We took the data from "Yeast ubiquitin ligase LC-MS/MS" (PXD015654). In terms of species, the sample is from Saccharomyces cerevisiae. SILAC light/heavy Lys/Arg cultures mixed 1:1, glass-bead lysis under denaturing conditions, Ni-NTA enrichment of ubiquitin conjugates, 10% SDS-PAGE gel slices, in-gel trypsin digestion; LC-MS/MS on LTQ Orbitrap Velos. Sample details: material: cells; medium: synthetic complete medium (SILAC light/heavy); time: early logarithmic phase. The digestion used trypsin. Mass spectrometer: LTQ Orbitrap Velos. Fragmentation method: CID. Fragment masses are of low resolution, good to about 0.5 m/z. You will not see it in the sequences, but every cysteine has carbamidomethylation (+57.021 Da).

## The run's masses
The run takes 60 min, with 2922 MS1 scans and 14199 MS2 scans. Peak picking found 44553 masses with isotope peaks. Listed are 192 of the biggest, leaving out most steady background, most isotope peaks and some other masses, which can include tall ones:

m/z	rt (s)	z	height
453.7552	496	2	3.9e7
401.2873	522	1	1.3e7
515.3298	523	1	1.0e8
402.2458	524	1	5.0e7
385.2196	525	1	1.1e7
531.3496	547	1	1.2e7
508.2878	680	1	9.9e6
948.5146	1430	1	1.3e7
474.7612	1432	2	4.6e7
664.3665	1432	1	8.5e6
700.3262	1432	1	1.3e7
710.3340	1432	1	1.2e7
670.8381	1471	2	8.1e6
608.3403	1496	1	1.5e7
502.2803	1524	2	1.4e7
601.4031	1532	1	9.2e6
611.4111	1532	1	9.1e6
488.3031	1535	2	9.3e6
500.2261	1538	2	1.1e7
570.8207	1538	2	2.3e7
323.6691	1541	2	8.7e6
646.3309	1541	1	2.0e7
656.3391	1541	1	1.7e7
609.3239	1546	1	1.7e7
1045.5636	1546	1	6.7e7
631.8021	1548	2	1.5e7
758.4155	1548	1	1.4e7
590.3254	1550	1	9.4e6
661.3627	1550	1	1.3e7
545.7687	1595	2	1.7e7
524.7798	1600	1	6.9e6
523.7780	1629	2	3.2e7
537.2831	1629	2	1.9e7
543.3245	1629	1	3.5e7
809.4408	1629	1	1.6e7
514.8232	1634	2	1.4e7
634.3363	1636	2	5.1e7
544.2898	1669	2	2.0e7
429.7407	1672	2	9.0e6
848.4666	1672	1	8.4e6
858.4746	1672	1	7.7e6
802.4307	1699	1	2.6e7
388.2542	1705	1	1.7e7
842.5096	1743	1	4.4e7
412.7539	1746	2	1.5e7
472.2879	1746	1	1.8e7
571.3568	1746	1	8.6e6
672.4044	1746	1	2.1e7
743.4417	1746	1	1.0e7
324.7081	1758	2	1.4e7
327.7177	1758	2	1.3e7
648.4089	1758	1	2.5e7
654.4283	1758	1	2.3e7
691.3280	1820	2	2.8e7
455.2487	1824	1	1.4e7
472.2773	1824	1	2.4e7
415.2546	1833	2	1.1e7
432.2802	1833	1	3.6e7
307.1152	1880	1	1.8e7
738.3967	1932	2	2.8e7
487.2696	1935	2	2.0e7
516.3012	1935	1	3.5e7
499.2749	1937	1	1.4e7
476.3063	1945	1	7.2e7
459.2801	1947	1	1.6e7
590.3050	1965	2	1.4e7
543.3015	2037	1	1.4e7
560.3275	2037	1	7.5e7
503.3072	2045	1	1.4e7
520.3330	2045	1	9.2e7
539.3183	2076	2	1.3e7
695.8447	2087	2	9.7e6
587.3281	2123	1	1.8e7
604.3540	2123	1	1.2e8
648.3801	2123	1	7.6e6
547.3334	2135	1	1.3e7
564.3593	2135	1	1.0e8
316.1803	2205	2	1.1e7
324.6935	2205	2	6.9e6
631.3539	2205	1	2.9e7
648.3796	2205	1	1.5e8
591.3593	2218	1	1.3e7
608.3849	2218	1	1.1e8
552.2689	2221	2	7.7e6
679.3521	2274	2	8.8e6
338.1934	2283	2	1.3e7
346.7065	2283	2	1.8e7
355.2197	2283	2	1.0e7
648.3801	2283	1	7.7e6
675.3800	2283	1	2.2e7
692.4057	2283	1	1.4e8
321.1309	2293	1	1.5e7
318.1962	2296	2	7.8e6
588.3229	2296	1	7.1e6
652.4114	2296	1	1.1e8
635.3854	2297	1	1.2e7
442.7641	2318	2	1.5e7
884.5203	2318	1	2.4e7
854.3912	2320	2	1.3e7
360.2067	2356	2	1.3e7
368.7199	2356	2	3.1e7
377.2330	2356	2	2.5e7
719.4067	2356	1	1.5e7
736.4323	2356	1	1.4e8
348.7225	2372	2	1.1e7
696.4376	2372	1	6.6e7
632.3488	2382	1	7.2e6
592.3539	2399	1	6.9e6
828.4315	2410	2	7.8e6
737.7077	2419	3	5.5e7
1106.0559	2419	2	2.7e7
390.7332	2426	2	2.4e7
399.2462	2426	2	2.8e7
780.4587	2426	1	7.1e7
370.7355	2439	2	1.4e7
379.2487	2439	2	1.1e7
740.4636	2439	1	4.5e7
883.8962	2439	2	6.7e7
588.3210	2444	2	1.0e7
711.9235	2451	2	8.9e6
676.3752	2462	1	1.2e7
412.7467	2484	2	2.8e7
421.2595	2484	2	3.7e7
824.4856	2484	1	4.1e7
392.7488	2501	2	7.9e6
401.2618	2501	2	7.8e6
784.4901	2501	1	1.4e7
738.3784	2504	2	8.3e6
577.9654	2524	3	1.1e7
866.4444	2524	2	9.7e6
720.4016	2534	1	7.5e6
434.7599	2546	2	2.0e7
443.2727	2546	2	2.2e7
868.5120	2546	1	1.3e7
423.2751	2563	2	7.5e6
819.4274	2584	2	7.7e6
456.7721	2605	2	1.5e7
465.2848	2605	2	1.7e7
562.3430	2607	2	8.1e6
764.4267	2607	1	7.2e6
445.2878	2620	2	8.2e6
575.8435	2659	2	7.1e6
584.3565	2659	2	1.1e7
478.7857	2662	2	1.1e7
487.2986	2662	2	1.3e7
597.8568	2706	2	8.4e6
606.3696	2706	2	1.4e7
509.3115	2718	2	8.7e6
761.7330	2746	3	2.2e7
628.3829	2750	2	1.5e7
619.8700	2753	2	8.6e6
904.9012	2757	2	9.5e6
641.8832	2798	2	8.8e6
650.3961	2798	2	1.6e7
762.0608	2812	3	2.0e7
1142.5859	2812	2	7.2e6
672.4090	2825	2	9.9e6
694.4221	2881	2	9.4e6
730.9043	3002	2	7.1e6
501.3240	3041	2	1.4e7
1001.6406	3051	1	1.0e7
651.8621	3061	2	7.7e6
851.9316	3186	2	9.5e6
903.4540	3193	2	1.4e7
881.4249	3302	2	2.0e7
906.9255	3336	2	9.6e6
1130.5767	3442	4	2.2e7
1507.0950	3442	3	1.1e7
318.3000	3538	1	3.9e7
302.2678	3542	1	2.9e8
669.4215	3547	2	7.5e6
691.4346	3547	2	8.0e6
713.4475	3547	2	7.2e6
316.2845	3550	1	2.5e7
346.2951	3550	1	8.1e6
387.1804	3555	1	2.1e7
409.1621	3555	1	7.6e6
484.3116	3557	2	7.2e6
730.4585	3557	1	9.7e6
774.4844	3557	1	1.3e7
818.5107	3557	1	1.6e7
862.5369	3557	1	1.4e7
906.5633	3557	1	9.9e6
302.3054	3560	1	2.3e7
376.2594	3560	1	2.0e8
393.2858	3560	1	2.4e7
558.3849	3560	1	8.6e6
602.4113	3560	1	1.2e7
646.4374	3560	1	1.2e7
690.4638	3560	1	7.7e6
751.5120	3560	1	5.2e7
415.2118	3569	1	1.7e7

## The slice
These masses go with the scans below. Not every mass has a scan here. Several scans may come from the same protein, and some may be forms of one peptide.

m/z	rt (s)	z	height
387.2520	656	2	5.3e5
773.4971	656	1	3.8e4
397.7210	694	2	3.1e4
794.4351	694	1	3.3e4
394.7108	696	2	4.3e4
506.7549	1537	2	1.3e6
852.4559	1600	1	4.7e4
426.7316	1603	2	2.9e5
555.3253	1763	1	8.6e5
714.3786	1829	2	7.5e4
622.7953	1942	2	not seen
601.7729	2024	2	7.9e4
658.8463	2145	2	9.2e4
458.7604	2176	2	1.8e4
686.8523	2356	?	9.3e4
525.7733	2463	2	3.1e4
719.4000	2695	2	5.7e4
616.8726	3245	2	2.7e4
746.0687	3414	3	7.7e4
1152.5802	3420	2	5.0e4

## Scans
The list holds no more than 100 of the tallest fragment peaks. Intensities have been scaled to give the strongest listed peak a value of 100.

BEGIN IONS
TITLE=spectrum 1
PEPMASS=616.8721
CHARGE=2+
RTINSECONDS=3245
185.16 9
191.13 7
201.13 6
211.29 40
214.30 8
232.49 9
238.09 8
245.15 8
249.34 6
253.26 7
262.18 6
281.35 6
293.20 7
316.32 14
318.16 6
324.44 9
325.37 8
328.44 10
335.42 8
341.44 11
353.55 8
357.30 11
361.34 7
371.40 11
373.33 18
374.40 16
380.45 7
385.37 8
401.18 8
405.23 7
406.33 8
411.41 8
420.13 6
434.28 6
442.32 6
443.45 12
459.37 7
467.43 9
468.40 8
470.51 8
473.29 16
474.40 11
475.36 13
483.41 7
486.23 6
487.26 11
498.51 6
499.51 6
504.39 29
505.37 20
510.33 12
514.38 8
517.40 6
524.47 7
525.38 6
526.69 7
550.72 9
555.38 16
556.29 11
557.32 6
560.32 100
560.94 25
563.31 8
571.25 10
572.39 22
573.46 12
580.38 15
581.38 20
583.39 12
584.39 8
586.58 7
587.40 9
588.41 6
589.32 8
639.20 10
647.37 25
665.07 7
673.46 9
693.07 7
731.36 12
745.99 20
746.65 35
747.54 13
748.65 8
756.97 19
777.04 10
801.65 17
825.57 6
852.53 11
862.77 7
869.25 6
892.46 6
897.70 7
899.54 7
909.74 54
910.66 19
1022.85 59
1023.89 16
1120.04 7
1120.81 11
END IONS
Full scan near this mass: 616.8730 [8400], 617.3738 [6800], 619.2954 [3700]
Interpretation: IPLYVYLFAK[+6.0201] (prob. 98%)
Source protein: Zinc-regulated transporter 1 (ZRT1, P32804)
Fragment assignments: {"y3": 371.40, "y5": 647.37, "y6": 746.65, "y7": 909.74, "y8": 1022.85, "y9²⁺": 560.32, "b2": 211.29, "b3": 324.44, "b4": 487.26, "b5": 586.58, "b7": 862.77, "y4-NH3": 467.43, "a4": 459.37, "y6 isotope": 747.54, "y7 isotope": 910.66, "y8 isotope": 1023.89}

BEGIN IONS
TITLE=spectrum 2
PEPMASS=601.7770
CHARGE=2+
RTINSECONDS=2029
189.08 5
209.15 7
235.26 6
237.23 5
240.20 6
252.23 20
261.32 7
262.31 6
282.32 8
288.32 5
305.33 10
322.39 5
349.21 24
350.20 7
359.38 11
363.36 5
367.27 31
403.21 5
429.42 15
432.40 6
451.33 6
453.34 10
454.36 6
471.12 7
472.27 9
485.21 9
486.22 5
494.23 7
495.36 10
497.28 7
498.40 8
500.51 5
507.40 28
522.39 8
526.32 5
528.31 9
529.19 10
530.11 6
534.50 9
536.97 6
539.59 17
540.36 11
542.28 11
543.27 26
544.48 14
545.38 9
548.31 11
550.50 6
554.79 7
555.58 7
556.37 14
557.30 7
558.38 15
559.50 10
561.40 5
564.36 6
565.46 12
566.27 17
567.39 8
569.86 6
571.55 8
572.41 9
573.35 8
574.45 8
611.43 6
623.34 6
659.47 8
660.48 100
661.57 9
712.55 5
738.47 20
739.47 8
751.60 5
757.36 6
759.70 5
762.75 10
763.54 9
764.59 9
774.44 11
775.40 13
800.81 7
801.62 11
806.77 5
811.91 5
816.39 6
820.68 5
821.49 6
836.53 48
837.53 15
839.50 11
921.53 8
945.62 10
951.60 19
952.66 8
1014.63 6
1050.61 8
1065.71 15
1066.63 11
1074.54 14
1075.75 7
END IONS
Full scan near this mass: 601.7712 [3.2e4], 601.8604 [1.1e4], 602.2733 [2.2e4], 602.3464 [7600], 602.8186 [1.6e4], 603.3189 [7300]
Interpretation: HNDPFYFEK[+6.0201] (prob. 90%)
Source protein: Chorismate synthase ARO2 (ARO2, P28777)
Fragment assignments: {"y2": 282.32, "y3": 429.42, "y6": 836.53, "y7": 951.60, "y8": 1065.71, "b2": 252.23, "b3": 367.27, "b5": 611.43, "b6": 774.44, "b7": 921.53, "b8": 1050.61, "b2-NH3": 235.26, "b3-H2O": 349.21, "b6-NH3": 757.36, "y6 isotope": 837.53, "y7 isotope": 952.66, "y8 isotope": 1066.63}

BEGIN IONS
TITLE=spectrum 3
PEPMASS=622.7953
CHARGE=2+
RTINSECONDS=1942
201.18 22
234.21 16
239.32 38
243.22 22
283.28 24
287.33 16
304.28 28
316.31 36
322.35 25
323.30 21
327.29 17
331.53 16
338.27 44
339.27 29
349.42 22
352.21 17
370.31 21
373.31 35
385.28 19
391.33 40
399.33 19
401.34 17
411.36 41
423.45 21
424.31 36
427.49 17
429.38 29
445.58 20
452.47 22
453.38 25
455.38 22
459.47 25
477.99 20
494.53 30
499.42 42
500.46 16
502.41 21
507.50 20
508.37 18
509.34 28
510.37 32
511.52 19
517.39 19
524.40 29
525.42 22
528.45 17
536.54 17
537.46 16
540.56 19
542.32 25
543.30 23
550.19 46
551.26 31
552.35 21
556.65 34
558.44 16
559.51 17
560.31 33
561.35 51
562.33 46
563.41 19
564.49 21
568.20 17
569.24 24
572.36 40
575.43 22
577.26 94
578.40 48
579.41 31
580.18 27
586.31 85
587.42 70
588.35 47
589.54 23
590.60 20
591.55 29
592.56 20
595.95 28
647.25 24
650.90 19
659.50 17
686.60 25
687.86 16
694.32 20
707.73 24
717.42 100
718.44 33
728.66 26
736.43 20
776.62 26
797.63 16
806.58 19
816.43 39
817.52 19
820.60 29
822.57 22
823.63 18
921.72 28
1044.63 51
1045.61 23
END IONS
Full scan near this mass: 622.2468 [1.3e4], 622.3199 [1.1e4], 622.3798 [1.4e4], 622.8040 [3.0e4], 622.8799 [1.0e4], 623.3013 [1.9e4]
Interpretation: TVDLVMSCGEK[+6.0201] (prob. 90%)
Source protein: Aspartokinase (HOM3, P10869)
Fragment assignments: {"y4": 499.42, "y5": 586.31, "y6": 717.42, "y7": 816.43, "y9": 1044.63, "y10²⁺": 572.36, "b2": 201.18, "b3": 316.31, "b4": 429.38, "b5": 528.45, "b6": 659.50, "b4-H2O": 411.36, "b5-H2O": 510.37, "a4": 401.34, "y4 isotope": 500.46, "y6 isotope": 718.44, "y7 isotope": 817.52, "y9 isotope": 1045.61}

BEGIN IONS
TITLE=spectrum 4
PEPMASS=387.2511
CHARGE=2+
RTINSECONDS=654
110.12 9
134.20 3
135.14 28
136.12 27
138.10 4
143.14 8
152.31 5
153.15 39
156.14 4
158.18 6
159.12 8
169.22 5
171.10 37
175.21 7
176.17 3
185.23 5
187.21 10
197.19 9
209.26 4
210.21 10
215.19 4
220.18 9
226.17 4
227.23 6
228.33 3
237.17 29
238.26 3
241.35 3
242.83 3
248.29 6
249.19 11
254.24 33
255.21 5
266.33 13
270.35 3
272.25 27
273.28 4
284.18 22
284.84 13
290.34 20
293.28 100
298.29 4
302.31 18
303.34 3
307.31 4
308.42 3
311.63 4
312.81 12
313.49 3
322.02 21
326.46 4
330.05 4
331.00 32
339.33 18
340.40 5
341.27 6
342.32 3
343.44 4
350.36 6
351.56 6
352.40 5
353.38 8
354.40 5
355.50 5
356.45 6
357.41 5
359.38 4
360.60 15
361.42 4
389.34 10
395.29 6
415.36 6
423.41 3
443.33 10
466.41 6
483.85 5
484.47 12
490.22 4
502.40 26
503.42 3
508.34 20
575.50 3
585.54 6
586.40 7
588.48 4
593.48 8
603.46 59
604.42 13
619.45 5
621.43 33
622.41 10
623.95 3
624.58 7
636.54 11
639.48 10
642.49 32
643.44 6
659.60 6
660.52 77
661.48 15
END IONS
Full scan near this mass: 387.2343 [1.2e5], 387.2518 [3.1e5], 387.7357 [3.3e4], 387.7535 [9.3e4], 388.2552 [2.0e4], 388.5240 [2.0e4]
Interpretation: IGTIVHK[+6.0201] (prob. 99%)
Source protein: Small ribosomal subunit protein eS4B (RPS4B, P0CX36)
Fragment assignments: {"y1": 153.15, "y2": 290.34, "y3": 389.34, "y4": 502.40, "y5": 603.46, "y6": 660.52, "y6²⁺": 331.00, "b2": 171.10, "b3": 272.25, "b6": 621.43, "y1-H2O": 135.14, "y5-NH3": 586.40, "b3-H2O": 254.24, "b5-H2O": 466.41, "a2": 143.14, "a6": 593.48, "y5²⁺ or b6-H2O²⁺": 302.31, "imm H": 110.12, "y4 isotope": 503.42, "y5 isotope": 604.42, "b6 isotope": 622.41, "y6 isotope": 661.48}

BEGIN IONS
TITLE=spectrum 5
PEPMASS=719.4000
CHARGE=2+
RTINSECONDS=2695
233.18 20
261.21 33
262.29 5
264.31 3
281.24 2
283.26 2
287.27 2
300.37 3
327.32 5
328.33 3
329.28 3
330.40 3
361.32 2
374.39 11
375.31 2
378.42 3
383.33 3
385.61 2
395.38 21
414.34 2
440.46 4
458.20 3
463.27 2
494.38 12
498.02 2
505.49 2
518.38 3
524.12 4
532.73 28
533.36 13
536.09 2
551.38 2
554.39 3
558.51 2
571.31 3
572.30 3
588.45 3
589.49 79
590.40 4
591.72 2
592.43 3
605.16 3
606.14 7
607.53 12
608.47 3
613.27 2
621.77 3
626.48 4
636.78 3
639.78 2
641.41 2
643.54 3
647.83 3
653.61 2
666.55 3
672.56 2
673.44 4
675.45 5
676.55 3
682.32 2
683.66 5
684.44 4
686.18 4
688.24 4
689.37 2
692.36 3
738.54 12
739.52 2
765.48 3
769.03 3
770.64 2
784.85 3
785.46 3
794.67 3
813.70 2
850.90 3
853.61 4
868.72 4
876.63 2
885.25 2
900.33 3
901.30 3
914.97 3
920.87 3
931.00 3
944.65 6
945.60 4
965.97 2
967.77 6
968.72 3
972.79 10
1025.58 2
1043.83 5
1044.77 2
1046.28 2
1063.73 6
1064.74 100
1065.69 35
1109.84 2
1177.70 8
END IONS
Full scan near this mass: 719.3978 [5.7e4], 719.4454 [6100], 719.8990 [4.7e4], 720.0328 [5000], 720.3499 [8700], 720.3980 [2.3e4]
Interpretation: LFLPNDMLVNQK[+6.0201] (prob. 99%)
Source protein: Histidinol-phosphatase (HIS2, P38635)
Fragment assignments: {"y2": 281.24, "y3": 395.38, "y4": 494.38, "y5": 607.53, "y6": 738.54, "y7": 853.61, "y9": 1064.74, "y9²⁺": 532.73, "y10": 1177.70, "b2": 261.21, "b3": 374.39, "b8": 944.65, "b9": 1043.83, "y2-NH3": 264.31, "b9-H2O": 1025.58, "a2": 233.18, "y10²⁺ or y5-H2O": 589.49, "b3 isotope": 375.31, "y5 isotope": 608.47, "y6 isotope": 739.52, "b8 isotope": 945.60, "b9 isotope": 1044.77, "y9 isotope": 1065.69}

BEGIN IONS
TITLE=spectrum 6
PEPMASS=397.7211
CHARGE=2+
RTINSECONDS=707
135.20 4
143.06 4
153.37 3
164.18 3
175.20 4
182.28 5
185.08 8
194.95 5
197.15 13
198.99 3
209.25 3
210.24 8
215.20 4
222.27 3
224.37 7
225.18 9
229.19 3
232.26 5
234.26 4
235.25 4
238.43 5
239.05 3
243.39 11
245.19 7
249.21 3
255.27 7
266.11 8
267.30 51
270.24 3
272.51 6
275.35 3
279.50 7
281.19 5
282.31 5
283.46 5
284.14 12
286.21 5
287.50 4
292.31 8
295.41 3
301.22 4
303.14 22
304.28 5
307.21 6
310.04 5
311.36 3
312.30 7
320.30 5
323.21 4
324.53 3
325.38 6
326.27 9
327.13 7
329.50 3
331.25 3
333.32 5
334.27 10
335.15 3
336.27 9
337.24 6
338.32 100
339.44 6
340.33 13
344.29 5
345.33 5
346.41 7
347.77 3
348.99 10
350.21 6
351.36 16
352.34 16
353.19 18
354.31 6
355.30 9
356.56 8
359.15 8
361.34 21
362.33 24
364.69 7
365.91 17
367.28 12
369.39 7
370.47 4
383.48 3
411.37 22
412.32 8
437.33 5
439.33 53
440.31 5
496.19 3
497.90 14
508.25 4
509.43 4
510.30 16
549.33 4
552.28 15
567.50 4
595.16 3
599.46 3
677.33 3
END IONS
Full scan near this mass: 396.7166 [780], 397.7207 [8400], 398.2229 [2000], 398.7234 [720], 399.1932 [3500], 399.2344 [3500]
Interpretation: EIDVAGGK[+6.0201] (prob. 99%)
Source protein: Small ribosomal subunit protein eS7A (RPS7A, P26786)
Fragment assignments: {"y1": 153.37, "y2": 210.24, "y3": 267.30, "y4": 338.32, "y5": 437.33, "y6": 552.28, "b2": 243.39, "b2-H2O": 225.18, "b3-H2O": 340.33, "b4-H2O": 439.33, "b5-H2O": 510.30, "a2": 215.20, "b4-H2O isotope": 440.31}

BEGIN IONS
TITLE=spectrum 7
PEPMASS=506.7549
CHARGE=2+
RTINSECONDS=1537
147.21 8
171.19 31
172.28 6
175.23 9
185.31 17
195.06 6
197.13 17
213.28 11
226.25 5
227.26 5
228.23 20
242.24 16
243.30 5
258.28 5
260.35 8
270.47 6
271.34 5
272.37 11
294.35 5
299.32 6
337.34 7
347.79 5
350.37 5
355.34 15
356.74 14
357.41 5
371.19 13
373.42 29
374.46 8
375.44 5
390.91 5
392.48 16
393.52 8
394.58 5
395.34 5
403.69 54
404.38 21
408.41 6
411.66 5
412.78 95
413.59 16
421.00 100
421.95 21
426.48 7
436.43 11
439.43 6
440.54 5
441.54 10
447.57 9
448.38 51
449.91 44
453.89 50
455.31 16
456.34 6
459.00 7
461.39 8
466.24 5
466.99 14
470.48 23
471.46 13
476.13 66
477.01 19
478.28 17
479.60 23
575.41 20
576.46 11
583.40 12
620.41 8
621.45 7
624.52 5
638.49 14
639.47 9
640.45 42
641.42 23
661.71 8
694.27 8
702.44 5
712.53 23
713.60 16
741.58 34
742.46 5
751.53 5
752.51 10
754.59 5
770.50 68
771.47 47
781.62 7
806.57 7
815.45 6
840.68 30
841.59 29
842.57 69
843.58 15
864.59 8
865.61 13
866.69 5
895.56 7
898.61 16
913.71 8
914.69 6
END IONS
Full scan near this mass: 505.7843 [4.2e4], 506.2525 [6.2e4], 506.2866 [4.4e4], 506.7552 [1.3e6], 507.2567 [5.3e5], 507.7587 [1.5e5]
Interpretation: VATTGEWDK[+6.0201] (prob. 98%)
Source protein: Pyruvate decarboxylase isozyme 1 (PDC1, P06169)
Fragment assignments: {"y4": 583.40, "y5": 640.45, "y6": 741.58, "y7": 842.57, "y8": 913.71, "b2": 171.19, "b3": 272.37, "b4": 373.42, "y3-H2O": 436.43, "y8-H2O": 895.56, "b4-H2O": 355.34, "b4 isotope": 374.46, "y5 isotope": 641.42, "y6 isotope": 742.46, "y7 isotope": 843.58}

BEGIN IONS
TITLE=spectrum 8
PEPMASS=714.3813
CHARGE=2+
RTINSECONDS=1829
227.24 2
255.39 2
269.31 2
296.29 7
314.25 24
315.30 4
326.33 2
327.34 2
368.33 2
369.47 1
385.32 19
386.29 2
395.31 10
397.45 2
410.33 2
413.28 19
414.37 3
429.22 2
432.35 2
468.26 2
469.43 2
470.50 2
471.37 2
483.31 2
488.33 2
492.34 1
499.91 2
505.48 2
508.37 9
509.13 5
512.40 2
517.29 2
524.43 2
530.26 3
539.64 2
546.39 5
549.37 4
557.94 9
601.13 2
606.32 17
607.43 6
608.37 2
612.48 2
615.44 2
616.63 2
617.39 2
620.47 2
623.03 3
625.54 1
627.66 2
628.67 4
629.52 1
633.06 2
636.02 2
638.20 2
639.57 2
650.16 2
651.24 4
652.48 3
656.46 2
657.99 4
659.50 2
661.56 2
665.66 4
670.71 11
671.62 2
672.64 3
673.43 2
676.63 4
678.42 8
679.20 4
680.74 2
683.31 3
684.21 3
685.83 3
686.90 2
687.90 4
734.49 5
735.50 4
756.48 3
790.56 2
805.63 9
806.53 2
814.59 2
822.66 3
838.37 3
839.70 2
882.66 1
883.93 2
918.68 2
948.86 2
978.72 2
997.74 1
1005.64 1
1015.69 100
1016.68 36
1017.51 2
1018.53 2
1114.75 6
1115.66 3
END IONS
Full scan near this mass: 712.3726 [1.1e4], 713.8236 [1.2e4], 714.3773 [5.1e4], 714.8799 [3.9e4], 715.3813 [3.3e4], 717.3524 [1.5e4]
Interpretation: SPEVPIAQGTSVSR (prob. 99%)
Source protein: Probable mannosyltransferase KTR3 (KTR3, P38130)
Fragment assignments: {"y5": 549.37, "y6": 606.32, "y7": 734.49, "y8": 805.63, "y10": 1015.69, "y10²⁺": 508.37, "y11": 1114.75, "y11²⁺": 557.94, "b3": 314.25, "b4": 413.28, "b8": 822.66, "b3-H2O": 296.29, "b4-H2O": 395.31, "a4": 385.32, "b4 isotope": 414.37, "y6 isotope": 607.43, "y8 isotope": 806.53, "y10 isotope": 1016.68, "y11 isotope": 1115.66}

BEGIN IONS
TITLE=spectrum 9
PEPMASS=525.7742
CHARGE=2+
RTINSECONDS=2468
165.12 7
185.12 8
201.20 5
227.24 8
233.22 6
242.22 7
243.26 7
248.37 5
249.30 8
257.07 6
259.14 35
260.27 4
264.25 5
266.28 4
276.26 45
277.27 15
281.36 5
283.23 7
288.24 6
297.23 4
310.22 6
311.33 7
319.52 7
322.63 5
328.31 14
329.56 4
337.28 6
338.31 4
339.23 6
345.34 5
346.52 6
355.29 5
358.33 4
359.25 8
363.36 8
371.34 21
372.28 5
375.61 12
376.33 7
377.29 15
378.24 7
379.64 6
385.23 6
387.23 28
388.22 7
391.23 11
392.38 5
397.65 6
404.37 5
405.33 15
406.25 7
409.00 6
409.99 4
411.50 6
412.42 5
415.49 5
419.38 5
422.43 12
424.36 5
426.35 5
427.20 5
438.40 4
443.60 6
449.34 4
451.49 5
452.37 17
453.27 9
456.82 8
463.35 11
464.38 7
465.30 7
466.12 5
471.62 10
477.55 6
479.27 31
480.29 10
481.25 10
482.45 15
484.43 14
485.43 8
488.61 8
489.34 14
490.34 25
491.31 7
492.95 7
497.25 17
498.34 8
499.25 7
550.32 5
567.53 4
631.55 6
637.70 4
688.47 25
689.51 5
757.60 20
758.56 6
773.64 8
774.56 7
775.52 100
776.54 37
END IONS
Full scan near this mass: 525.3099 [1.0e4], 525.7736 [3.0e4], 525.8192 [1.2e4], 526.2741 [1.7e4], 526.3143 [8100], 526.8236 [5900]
Interpretation: FQSGFIWR[+10.0083] (prob. 99%)
Source protein: Probable mannosyltransferase KTR3 (KTR3, P38130)
Fragment assignments: {"y1": 185.12, "y2": 371.34, "y3": 484.43, "y4": 631.55, "y5": 688.47, "y6": 775.52, "y7²⁺": 452.37, "b2": 276.26, "b3": 363.36, "b2-NH3": 259.14, "b5-NH3": 550.32, "y2 isotope": 372.28, "y5 isotope": 689.51, "y6 isotope": 776.54}

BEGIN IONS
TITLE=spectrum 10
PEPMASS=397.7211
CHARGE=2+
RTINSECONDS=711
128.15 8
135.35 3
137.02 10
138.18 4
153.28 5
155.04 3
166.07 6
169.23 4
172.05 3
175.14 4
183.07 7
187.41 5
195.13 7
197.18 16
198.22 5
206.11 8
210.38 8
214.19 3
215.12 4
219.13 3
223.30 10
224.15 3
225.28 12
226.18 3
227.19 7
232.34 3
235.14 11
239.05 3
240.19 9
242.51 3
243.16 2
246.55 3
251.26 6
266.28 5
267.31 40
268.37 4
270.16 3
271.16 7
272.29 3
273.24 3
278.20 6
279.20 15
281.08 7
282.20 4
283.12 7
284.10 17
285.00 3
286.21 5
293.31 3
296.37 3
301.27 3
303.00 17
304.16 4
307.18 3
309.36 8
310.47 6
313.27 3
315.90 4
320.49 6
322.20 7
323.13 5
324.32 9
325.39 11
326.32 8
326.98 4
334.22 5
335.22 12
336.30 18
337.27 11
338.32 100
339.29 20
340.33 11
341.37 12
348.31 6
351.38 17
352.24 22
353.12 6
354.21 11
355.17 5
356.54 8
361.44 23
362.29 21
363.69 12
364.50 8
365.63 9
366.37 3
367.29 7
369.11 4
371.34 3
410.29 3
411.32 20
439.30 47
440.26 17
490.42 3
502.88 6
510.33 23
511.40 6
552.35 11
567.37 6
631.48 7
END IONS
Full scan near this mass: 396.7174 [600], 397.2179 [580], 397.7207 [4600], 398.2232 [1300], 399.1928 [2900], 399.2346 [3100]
Same precursor as scan 6 and at about the same time. Recurring here: scan 6's b2, y1, y3, y4 and y6.
Interpretation: EIDVAGGK[+6.0201] (prob. 99%)
Source protein: Small ribosomal subunit protein eS7A (RPS7A, P26786)
Fragment assignments: {"y1": 153.28, "y3": 267.31, "y4": 338.32, "y6": 552.35, "b2": 243.16, "b2-H2O": 225.28, "b4-H2O": 439.30, "b5-H2O": 510.33, "b6-H2O": 567.37, "b4-H2O isotope": 440.26, "b5-H2O isotope": 511.40}

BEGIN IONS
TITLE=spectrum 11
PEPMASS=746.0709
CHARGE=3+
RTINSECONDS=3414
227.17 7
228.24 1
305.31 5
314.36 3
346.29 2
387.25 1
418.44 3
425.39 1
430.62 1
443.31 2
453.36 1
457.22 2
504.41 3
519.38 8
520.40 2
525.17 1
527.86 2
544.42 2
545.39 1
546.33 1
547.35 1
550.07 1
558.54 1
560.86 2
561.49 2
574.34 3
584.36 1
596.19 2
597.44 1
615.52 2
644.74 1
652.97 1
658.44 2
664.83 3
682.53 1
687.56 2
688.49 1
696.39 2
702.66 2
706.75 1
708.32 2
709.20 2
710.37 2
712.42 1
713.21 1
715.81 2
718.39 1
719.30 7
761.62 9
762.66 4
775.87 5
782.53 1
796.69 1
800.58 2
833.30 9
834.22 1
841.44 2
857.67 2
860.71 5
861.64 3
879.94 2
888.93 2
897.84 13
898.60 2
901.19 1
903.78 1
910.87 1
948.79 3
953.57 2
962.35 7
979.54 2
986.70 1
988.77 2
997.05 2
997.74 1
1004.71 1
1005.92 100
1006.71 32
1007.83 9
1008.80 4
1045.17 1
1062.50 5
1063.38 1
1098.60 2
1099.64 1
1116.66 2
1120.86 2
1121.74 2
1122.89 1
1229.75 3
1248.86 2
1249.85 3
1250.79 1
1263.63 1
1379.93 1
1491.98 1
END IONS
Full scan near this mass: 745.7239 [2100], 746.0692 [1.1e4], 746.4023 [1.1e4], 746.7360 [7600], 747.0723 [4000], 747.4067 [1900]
Interpretation: LISETKKIFNNDAIMEIEK (prob. 99%)
Source protein: MutS protein homolog 4 (MSH4, P40965)
Fragment assignments: {"y7": 833.30, "y9": 1062.50, "y12²⁺": 719.30, "y15²⁺": 897.84, "y16²⁺": 962.35, "y17²⁺": 1005.92, "b2": 227.17, "b3": 314.36, "b7": 800.58, "y7 isotope": 834.22, "y9 isotope": 1063.38}

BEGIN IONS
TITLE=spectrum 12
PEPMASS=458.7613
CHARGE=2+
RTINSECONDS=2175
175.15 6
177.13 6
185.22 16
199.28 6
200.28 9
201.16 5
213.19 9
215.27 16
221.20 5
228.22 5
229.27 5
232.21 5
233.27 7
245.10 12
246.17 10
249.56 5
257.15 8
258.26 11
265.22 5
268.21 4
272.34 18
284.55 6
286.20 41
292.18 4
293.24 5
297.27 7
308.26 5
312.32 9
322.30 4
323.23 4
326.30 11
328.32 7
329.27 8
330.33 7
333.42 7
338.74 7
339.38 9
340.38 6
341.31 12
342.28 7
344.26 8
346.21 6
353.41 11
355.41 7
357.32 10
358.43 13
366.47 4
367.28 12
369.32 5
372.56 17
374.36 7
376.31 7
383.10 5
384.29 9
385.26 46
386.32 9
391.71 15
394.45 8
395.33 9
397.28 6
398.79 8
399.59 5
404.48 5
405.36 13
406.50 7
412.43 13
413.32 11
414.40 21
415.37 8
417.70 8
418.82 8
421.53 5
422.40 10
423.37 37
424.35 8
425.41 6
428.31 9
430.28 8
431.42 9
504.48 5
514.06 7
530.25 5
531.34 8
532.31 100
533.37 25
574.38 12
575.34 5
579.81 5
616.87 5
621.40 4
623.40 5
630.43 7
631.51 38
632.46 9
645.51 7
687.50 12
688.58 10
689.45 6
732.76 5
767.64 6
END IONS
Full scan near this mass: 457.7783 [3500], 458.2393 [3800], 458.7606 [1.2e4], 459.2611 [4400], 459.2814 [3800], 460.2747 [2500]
Interpretation: GDIVFISR[+10.0083] (prob. 99%)
Source protein: Myosin-3 (MYO3, P36006)
Fragment assignments: {"y1": 185.22, "y2": 272.34, "y4": 532.31, "y5": 631.51, "y7²⁺": 430.28, "b3": 286.20, "b6": 645.51, "b3-H2O": 268.21, "a3": 258.26, "b4-H2O or y3-H2O": 367.28, "y3 or b4": 385.26, "y4 isotope": 533.37, "y5 isotope": 632.46}

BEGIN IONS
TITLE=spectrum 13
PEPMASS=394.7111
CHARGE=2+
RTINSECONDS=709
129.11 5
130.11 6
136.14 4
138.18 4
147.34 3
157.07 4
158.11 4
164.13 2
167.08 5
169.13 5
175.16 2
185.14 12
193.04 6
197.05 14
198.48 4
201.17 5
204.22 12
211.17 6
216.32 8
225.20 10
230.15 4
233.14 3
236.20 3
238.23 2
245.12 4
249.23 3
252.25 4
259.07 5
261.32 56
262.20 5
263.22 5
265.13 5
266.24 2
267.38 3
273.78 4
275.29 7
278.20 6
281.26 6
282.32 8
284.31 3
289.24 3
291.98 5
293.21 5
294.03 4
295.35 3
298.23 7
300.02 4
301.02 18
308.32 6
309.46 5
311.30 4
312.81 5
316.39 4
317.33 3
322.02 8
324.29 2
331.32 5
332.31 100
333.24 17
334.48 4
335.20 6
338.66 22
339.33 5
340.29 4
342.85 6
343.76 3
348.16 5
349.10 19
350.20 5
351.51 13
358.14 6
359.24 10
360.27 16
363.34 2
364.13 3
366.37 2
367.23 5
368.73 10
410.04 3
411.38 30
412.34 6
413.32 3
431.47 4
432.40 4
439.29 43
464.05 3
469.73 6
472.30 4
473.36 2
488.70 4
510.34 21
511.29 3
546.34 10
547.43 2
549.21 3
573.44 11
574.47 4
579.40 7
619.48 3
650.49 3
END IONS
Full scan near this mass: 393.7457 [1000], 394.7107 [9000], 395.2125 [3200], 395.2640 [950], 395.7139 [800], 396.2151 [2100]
Relative to scan 6, the neutral mass is about 6.02 Da lighter. Moved by the same mass: that scan's y2 to 204.22, y3 to 261.32, y4 to 332.31, y6 to 546.34.
Interpretation: EIDVAGGK (prob. 80%)
Source protein: Small ribosomal subunit protein eS7A (RPS7A, P26786), if the peptide is right
Fragment assignments: {"y2": 204.22, "y3": 261.32, "y4": 332.31, "y6": 546.34, "b2-H2O": 225.20, "b4-H2O": 439.29, "b5-H2O": 510.34, "b5-H2O isotope": 511.29, "y6 isotope": 547.43}

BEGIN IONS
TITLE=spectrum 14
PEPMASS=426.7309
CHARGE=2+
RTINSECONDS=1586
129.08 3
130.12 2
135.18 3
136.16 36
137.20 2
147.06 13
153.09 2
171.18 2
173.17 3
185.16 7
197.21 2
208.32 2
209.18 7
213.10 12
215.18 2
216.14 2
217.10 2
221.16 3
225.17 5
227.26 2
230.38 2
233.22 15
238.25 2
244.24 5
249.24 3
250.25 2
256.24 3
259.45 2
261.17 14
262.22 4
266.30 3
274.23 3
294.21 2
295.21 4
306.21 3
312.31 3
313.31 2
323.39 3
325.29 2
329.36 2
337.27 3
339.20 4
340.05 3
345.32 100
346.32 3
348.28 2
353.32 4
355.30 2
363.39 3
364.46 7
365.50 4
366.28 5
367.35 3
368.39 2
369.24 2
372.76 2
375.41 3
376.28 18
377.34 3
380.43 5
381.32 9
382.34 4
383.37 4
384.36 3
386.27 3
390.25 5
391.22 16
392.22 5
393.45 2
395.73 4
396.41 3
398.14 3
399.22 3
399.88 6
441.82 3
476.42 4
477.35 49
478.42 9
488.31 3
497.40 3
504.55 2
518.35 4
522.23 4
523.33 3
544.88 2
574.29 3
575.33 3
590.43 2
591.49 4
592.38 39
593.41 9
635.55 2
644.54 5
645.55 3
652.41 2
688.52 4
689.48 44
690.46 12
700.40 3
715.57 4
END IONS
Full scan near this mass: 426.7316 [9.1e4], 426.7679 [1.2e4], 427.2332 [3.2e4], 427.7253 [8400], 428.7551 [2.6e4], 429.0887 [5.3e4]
Interpretation: YPDPNIK[+6.0201] (prob. 99%)
Source protein: Small ribosomal subunit protein eS4B (RPS4B, P0CX36)
Fragment assignments: {"y1": 153.09, "y2": 266.30, "y4": 477.35, "y5": 592.38, "y6": 689.48, "y6²⁺": 345.32, "b2": 261.17, "b3": 376.28, "b6": 700.40, "a2": 233.22, "b3 isotope": 377.34, "y4 isotope": 478.42, "y5 isotope": 593.41, "y6 isotope": 690.46}

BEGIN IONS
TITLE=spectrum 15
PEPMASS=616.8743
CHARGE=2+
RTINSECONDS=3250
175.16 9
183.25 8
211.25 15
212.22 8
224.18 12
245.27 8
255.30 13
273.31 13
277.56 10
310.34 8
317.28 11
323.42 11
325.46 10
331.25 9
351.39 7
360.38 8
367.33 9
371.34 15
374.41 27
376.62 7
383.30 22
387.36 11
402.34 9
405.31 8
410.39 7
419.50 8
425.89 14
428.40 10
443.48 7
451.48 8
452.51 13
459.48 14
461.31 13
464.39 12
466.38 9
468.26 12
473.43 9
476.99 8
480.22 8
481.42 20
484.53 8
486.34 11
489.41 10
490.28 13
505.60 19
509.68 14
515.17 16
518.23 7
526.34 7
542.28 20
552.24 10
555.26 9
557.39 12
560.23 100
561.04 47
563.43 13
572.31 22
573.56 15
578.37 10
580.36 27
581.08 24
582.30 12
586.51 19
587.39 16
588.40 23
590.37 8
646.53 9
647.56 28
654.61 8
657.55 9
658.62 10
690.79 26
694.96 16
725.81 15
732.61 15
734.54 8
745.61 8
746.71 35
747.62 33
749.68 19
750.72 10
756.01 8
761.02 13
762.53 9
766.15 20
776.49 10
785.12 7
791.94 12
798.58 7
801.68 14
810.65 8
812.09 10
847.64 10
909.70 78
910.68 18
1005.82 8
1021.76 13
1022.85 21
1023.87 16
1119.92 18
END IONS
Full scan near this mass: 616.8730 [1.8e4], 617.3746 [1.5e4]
Same precursor as scan 1 and at about the same time. Shared peaks include that scan's b2, b5, y3, y5, y6, y7 and y8.
Interpretation: IPLYVYLFAK[+6.0201] (prob. 99%)
Source protein: Zinc-regulated transporter 1 (ZRT1, P32804)
Fragment assignments: {"y3": 371.34, "y4": 484.53, "y5": 647.56, "y6": 746.71, "y7": 909.70, "y8": 1022.85, "y9": 1119.92, "b2": 211.25, "b5": 586.51, "b6": 749.68, "y8-NH3": 1005.82, "a2": 183.25, "a4": 459.48, "b6 isotope": 750.72, "y7 isotope": 910.68, "y8 isotope": 1023.87}

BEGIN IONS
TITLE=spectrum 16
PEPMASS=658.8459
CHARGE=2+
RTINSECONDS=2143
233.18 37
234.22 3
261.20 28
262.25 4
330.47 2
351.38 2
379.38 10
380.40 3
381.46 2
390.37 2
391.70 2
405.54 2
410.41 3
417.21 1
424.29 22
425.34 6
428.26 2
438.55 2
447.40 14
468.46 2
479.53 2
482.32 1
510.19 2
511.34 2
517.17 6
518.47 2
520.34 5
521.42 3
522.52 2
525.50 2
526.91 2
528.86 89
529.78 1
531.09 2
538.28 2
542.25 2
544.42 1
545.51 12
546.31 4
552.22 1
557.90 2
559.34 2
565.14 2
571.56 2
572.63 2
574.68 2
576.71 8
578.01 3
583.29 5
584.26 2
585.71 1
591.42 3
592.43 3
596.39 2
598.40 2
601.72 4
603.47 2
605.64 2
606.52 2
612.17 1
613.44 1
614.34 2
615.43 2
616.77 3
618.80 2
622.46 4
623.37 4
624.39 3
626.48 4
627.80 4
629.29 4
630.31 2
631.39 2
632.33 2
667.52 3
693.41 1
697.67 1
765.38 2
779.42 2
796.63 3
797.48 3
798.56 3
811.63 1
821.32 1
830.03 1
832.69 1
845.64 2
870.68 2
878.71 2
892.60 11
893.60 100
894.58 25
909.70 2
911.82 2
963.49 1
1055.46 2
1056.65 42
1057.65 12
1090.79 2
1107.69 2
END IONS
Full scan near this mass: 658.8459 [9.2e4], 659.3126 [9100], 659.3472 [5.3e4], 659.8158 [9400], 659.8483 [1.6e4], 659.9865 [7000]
Interpretation: FIYPEEQSLGK[+6.0201] (prob. 99%)
Source protein: Histidinol-phosphatase (HIS2, P38635)
Fragment assignments: {"y4": 410.41, "y5": 538.28, "y6": 667.52, "y7": 796.63, "y8": 893.60, "y8²⁺": 447.40, "y9": 1056.65, "y9²⁺": 528.86, "b2": 261.20, "b3": 424.29, "b9": 1107.69, "y10-H2O²⁺": 576.71, "a2": 233.18, "b3 isotope": 425.34, "y8 isotope": 894.58, "y9 isotope": 1057.65}

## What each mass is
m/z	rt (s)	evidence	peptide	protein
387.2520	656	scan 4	IGTIVHK[+6.0201]	RPS4B
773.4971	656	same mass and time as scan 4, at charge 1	IGTIVHK[+6.0201]	RPS4B
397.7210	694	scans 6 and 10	EIDVAGGK[+6.0201]	RPS7A
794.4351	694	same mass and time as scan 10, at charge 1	EIDVAGGK[+6.0201]	RPS7A
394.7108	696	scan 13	EIDVAGGK (uncertain)	RPS7A, if the peptide is right
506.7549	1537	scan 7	VATTGEWDK[+6.0201]	PDC1
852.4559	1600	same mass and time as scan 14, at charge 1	YPDPNIK[+6.0201]	RPS4B
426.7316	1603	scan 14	YPDPNIK[+6.0201]	RPS4B
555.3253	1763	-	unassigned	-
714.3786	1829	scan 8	SPEVPIAQGTSVSR	KTR3
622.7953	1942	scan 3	TVDLVMSCGEK[+6.0201]	HOM3
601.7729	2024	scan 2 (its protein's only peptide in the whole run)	HNDPFYFEK[+6.0201]	ARO2 (rests on one peptide)
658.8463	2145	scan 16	FIYPEEQSLGK[+6.0201]	HIS2
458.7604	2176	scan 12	GDIVFISR[+10.0083]	MYO3
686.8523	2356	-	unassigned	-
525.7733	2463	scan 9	FQSGFIWR[+10.0083]	KTR3
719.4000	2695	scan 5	LFLPNDMLVNQK[+6.0201]	HIS2
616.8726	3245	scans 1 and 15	IPLYVYLFAK[+6.0201]	ZRT1
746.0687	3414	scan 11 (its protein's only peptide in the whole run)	LISETKKIFNNDAIMEIEK	MSH4 (rests on one peptide)
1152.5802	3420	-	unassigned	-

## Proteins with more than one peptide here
- Scans 4 and 14: 2 peptides of Small ribosomal subunit protein eS4B (RPS4B, P0CX36). These scans cover residues 149-155 and 192-198 of its 261 residues.
- Scans 5 and 16: 2 peptides of Histidinol-phosphatase (HIS2, P38635). These scans cover residues 47-57 and 186-197 of its 335 residues.
- Scans 8 and 9: 2 peptides of Probable mannosyltransferase KTR3 (KTR3, P38130). These scans cover residues 46-59 and 192-199 of its 404 residues.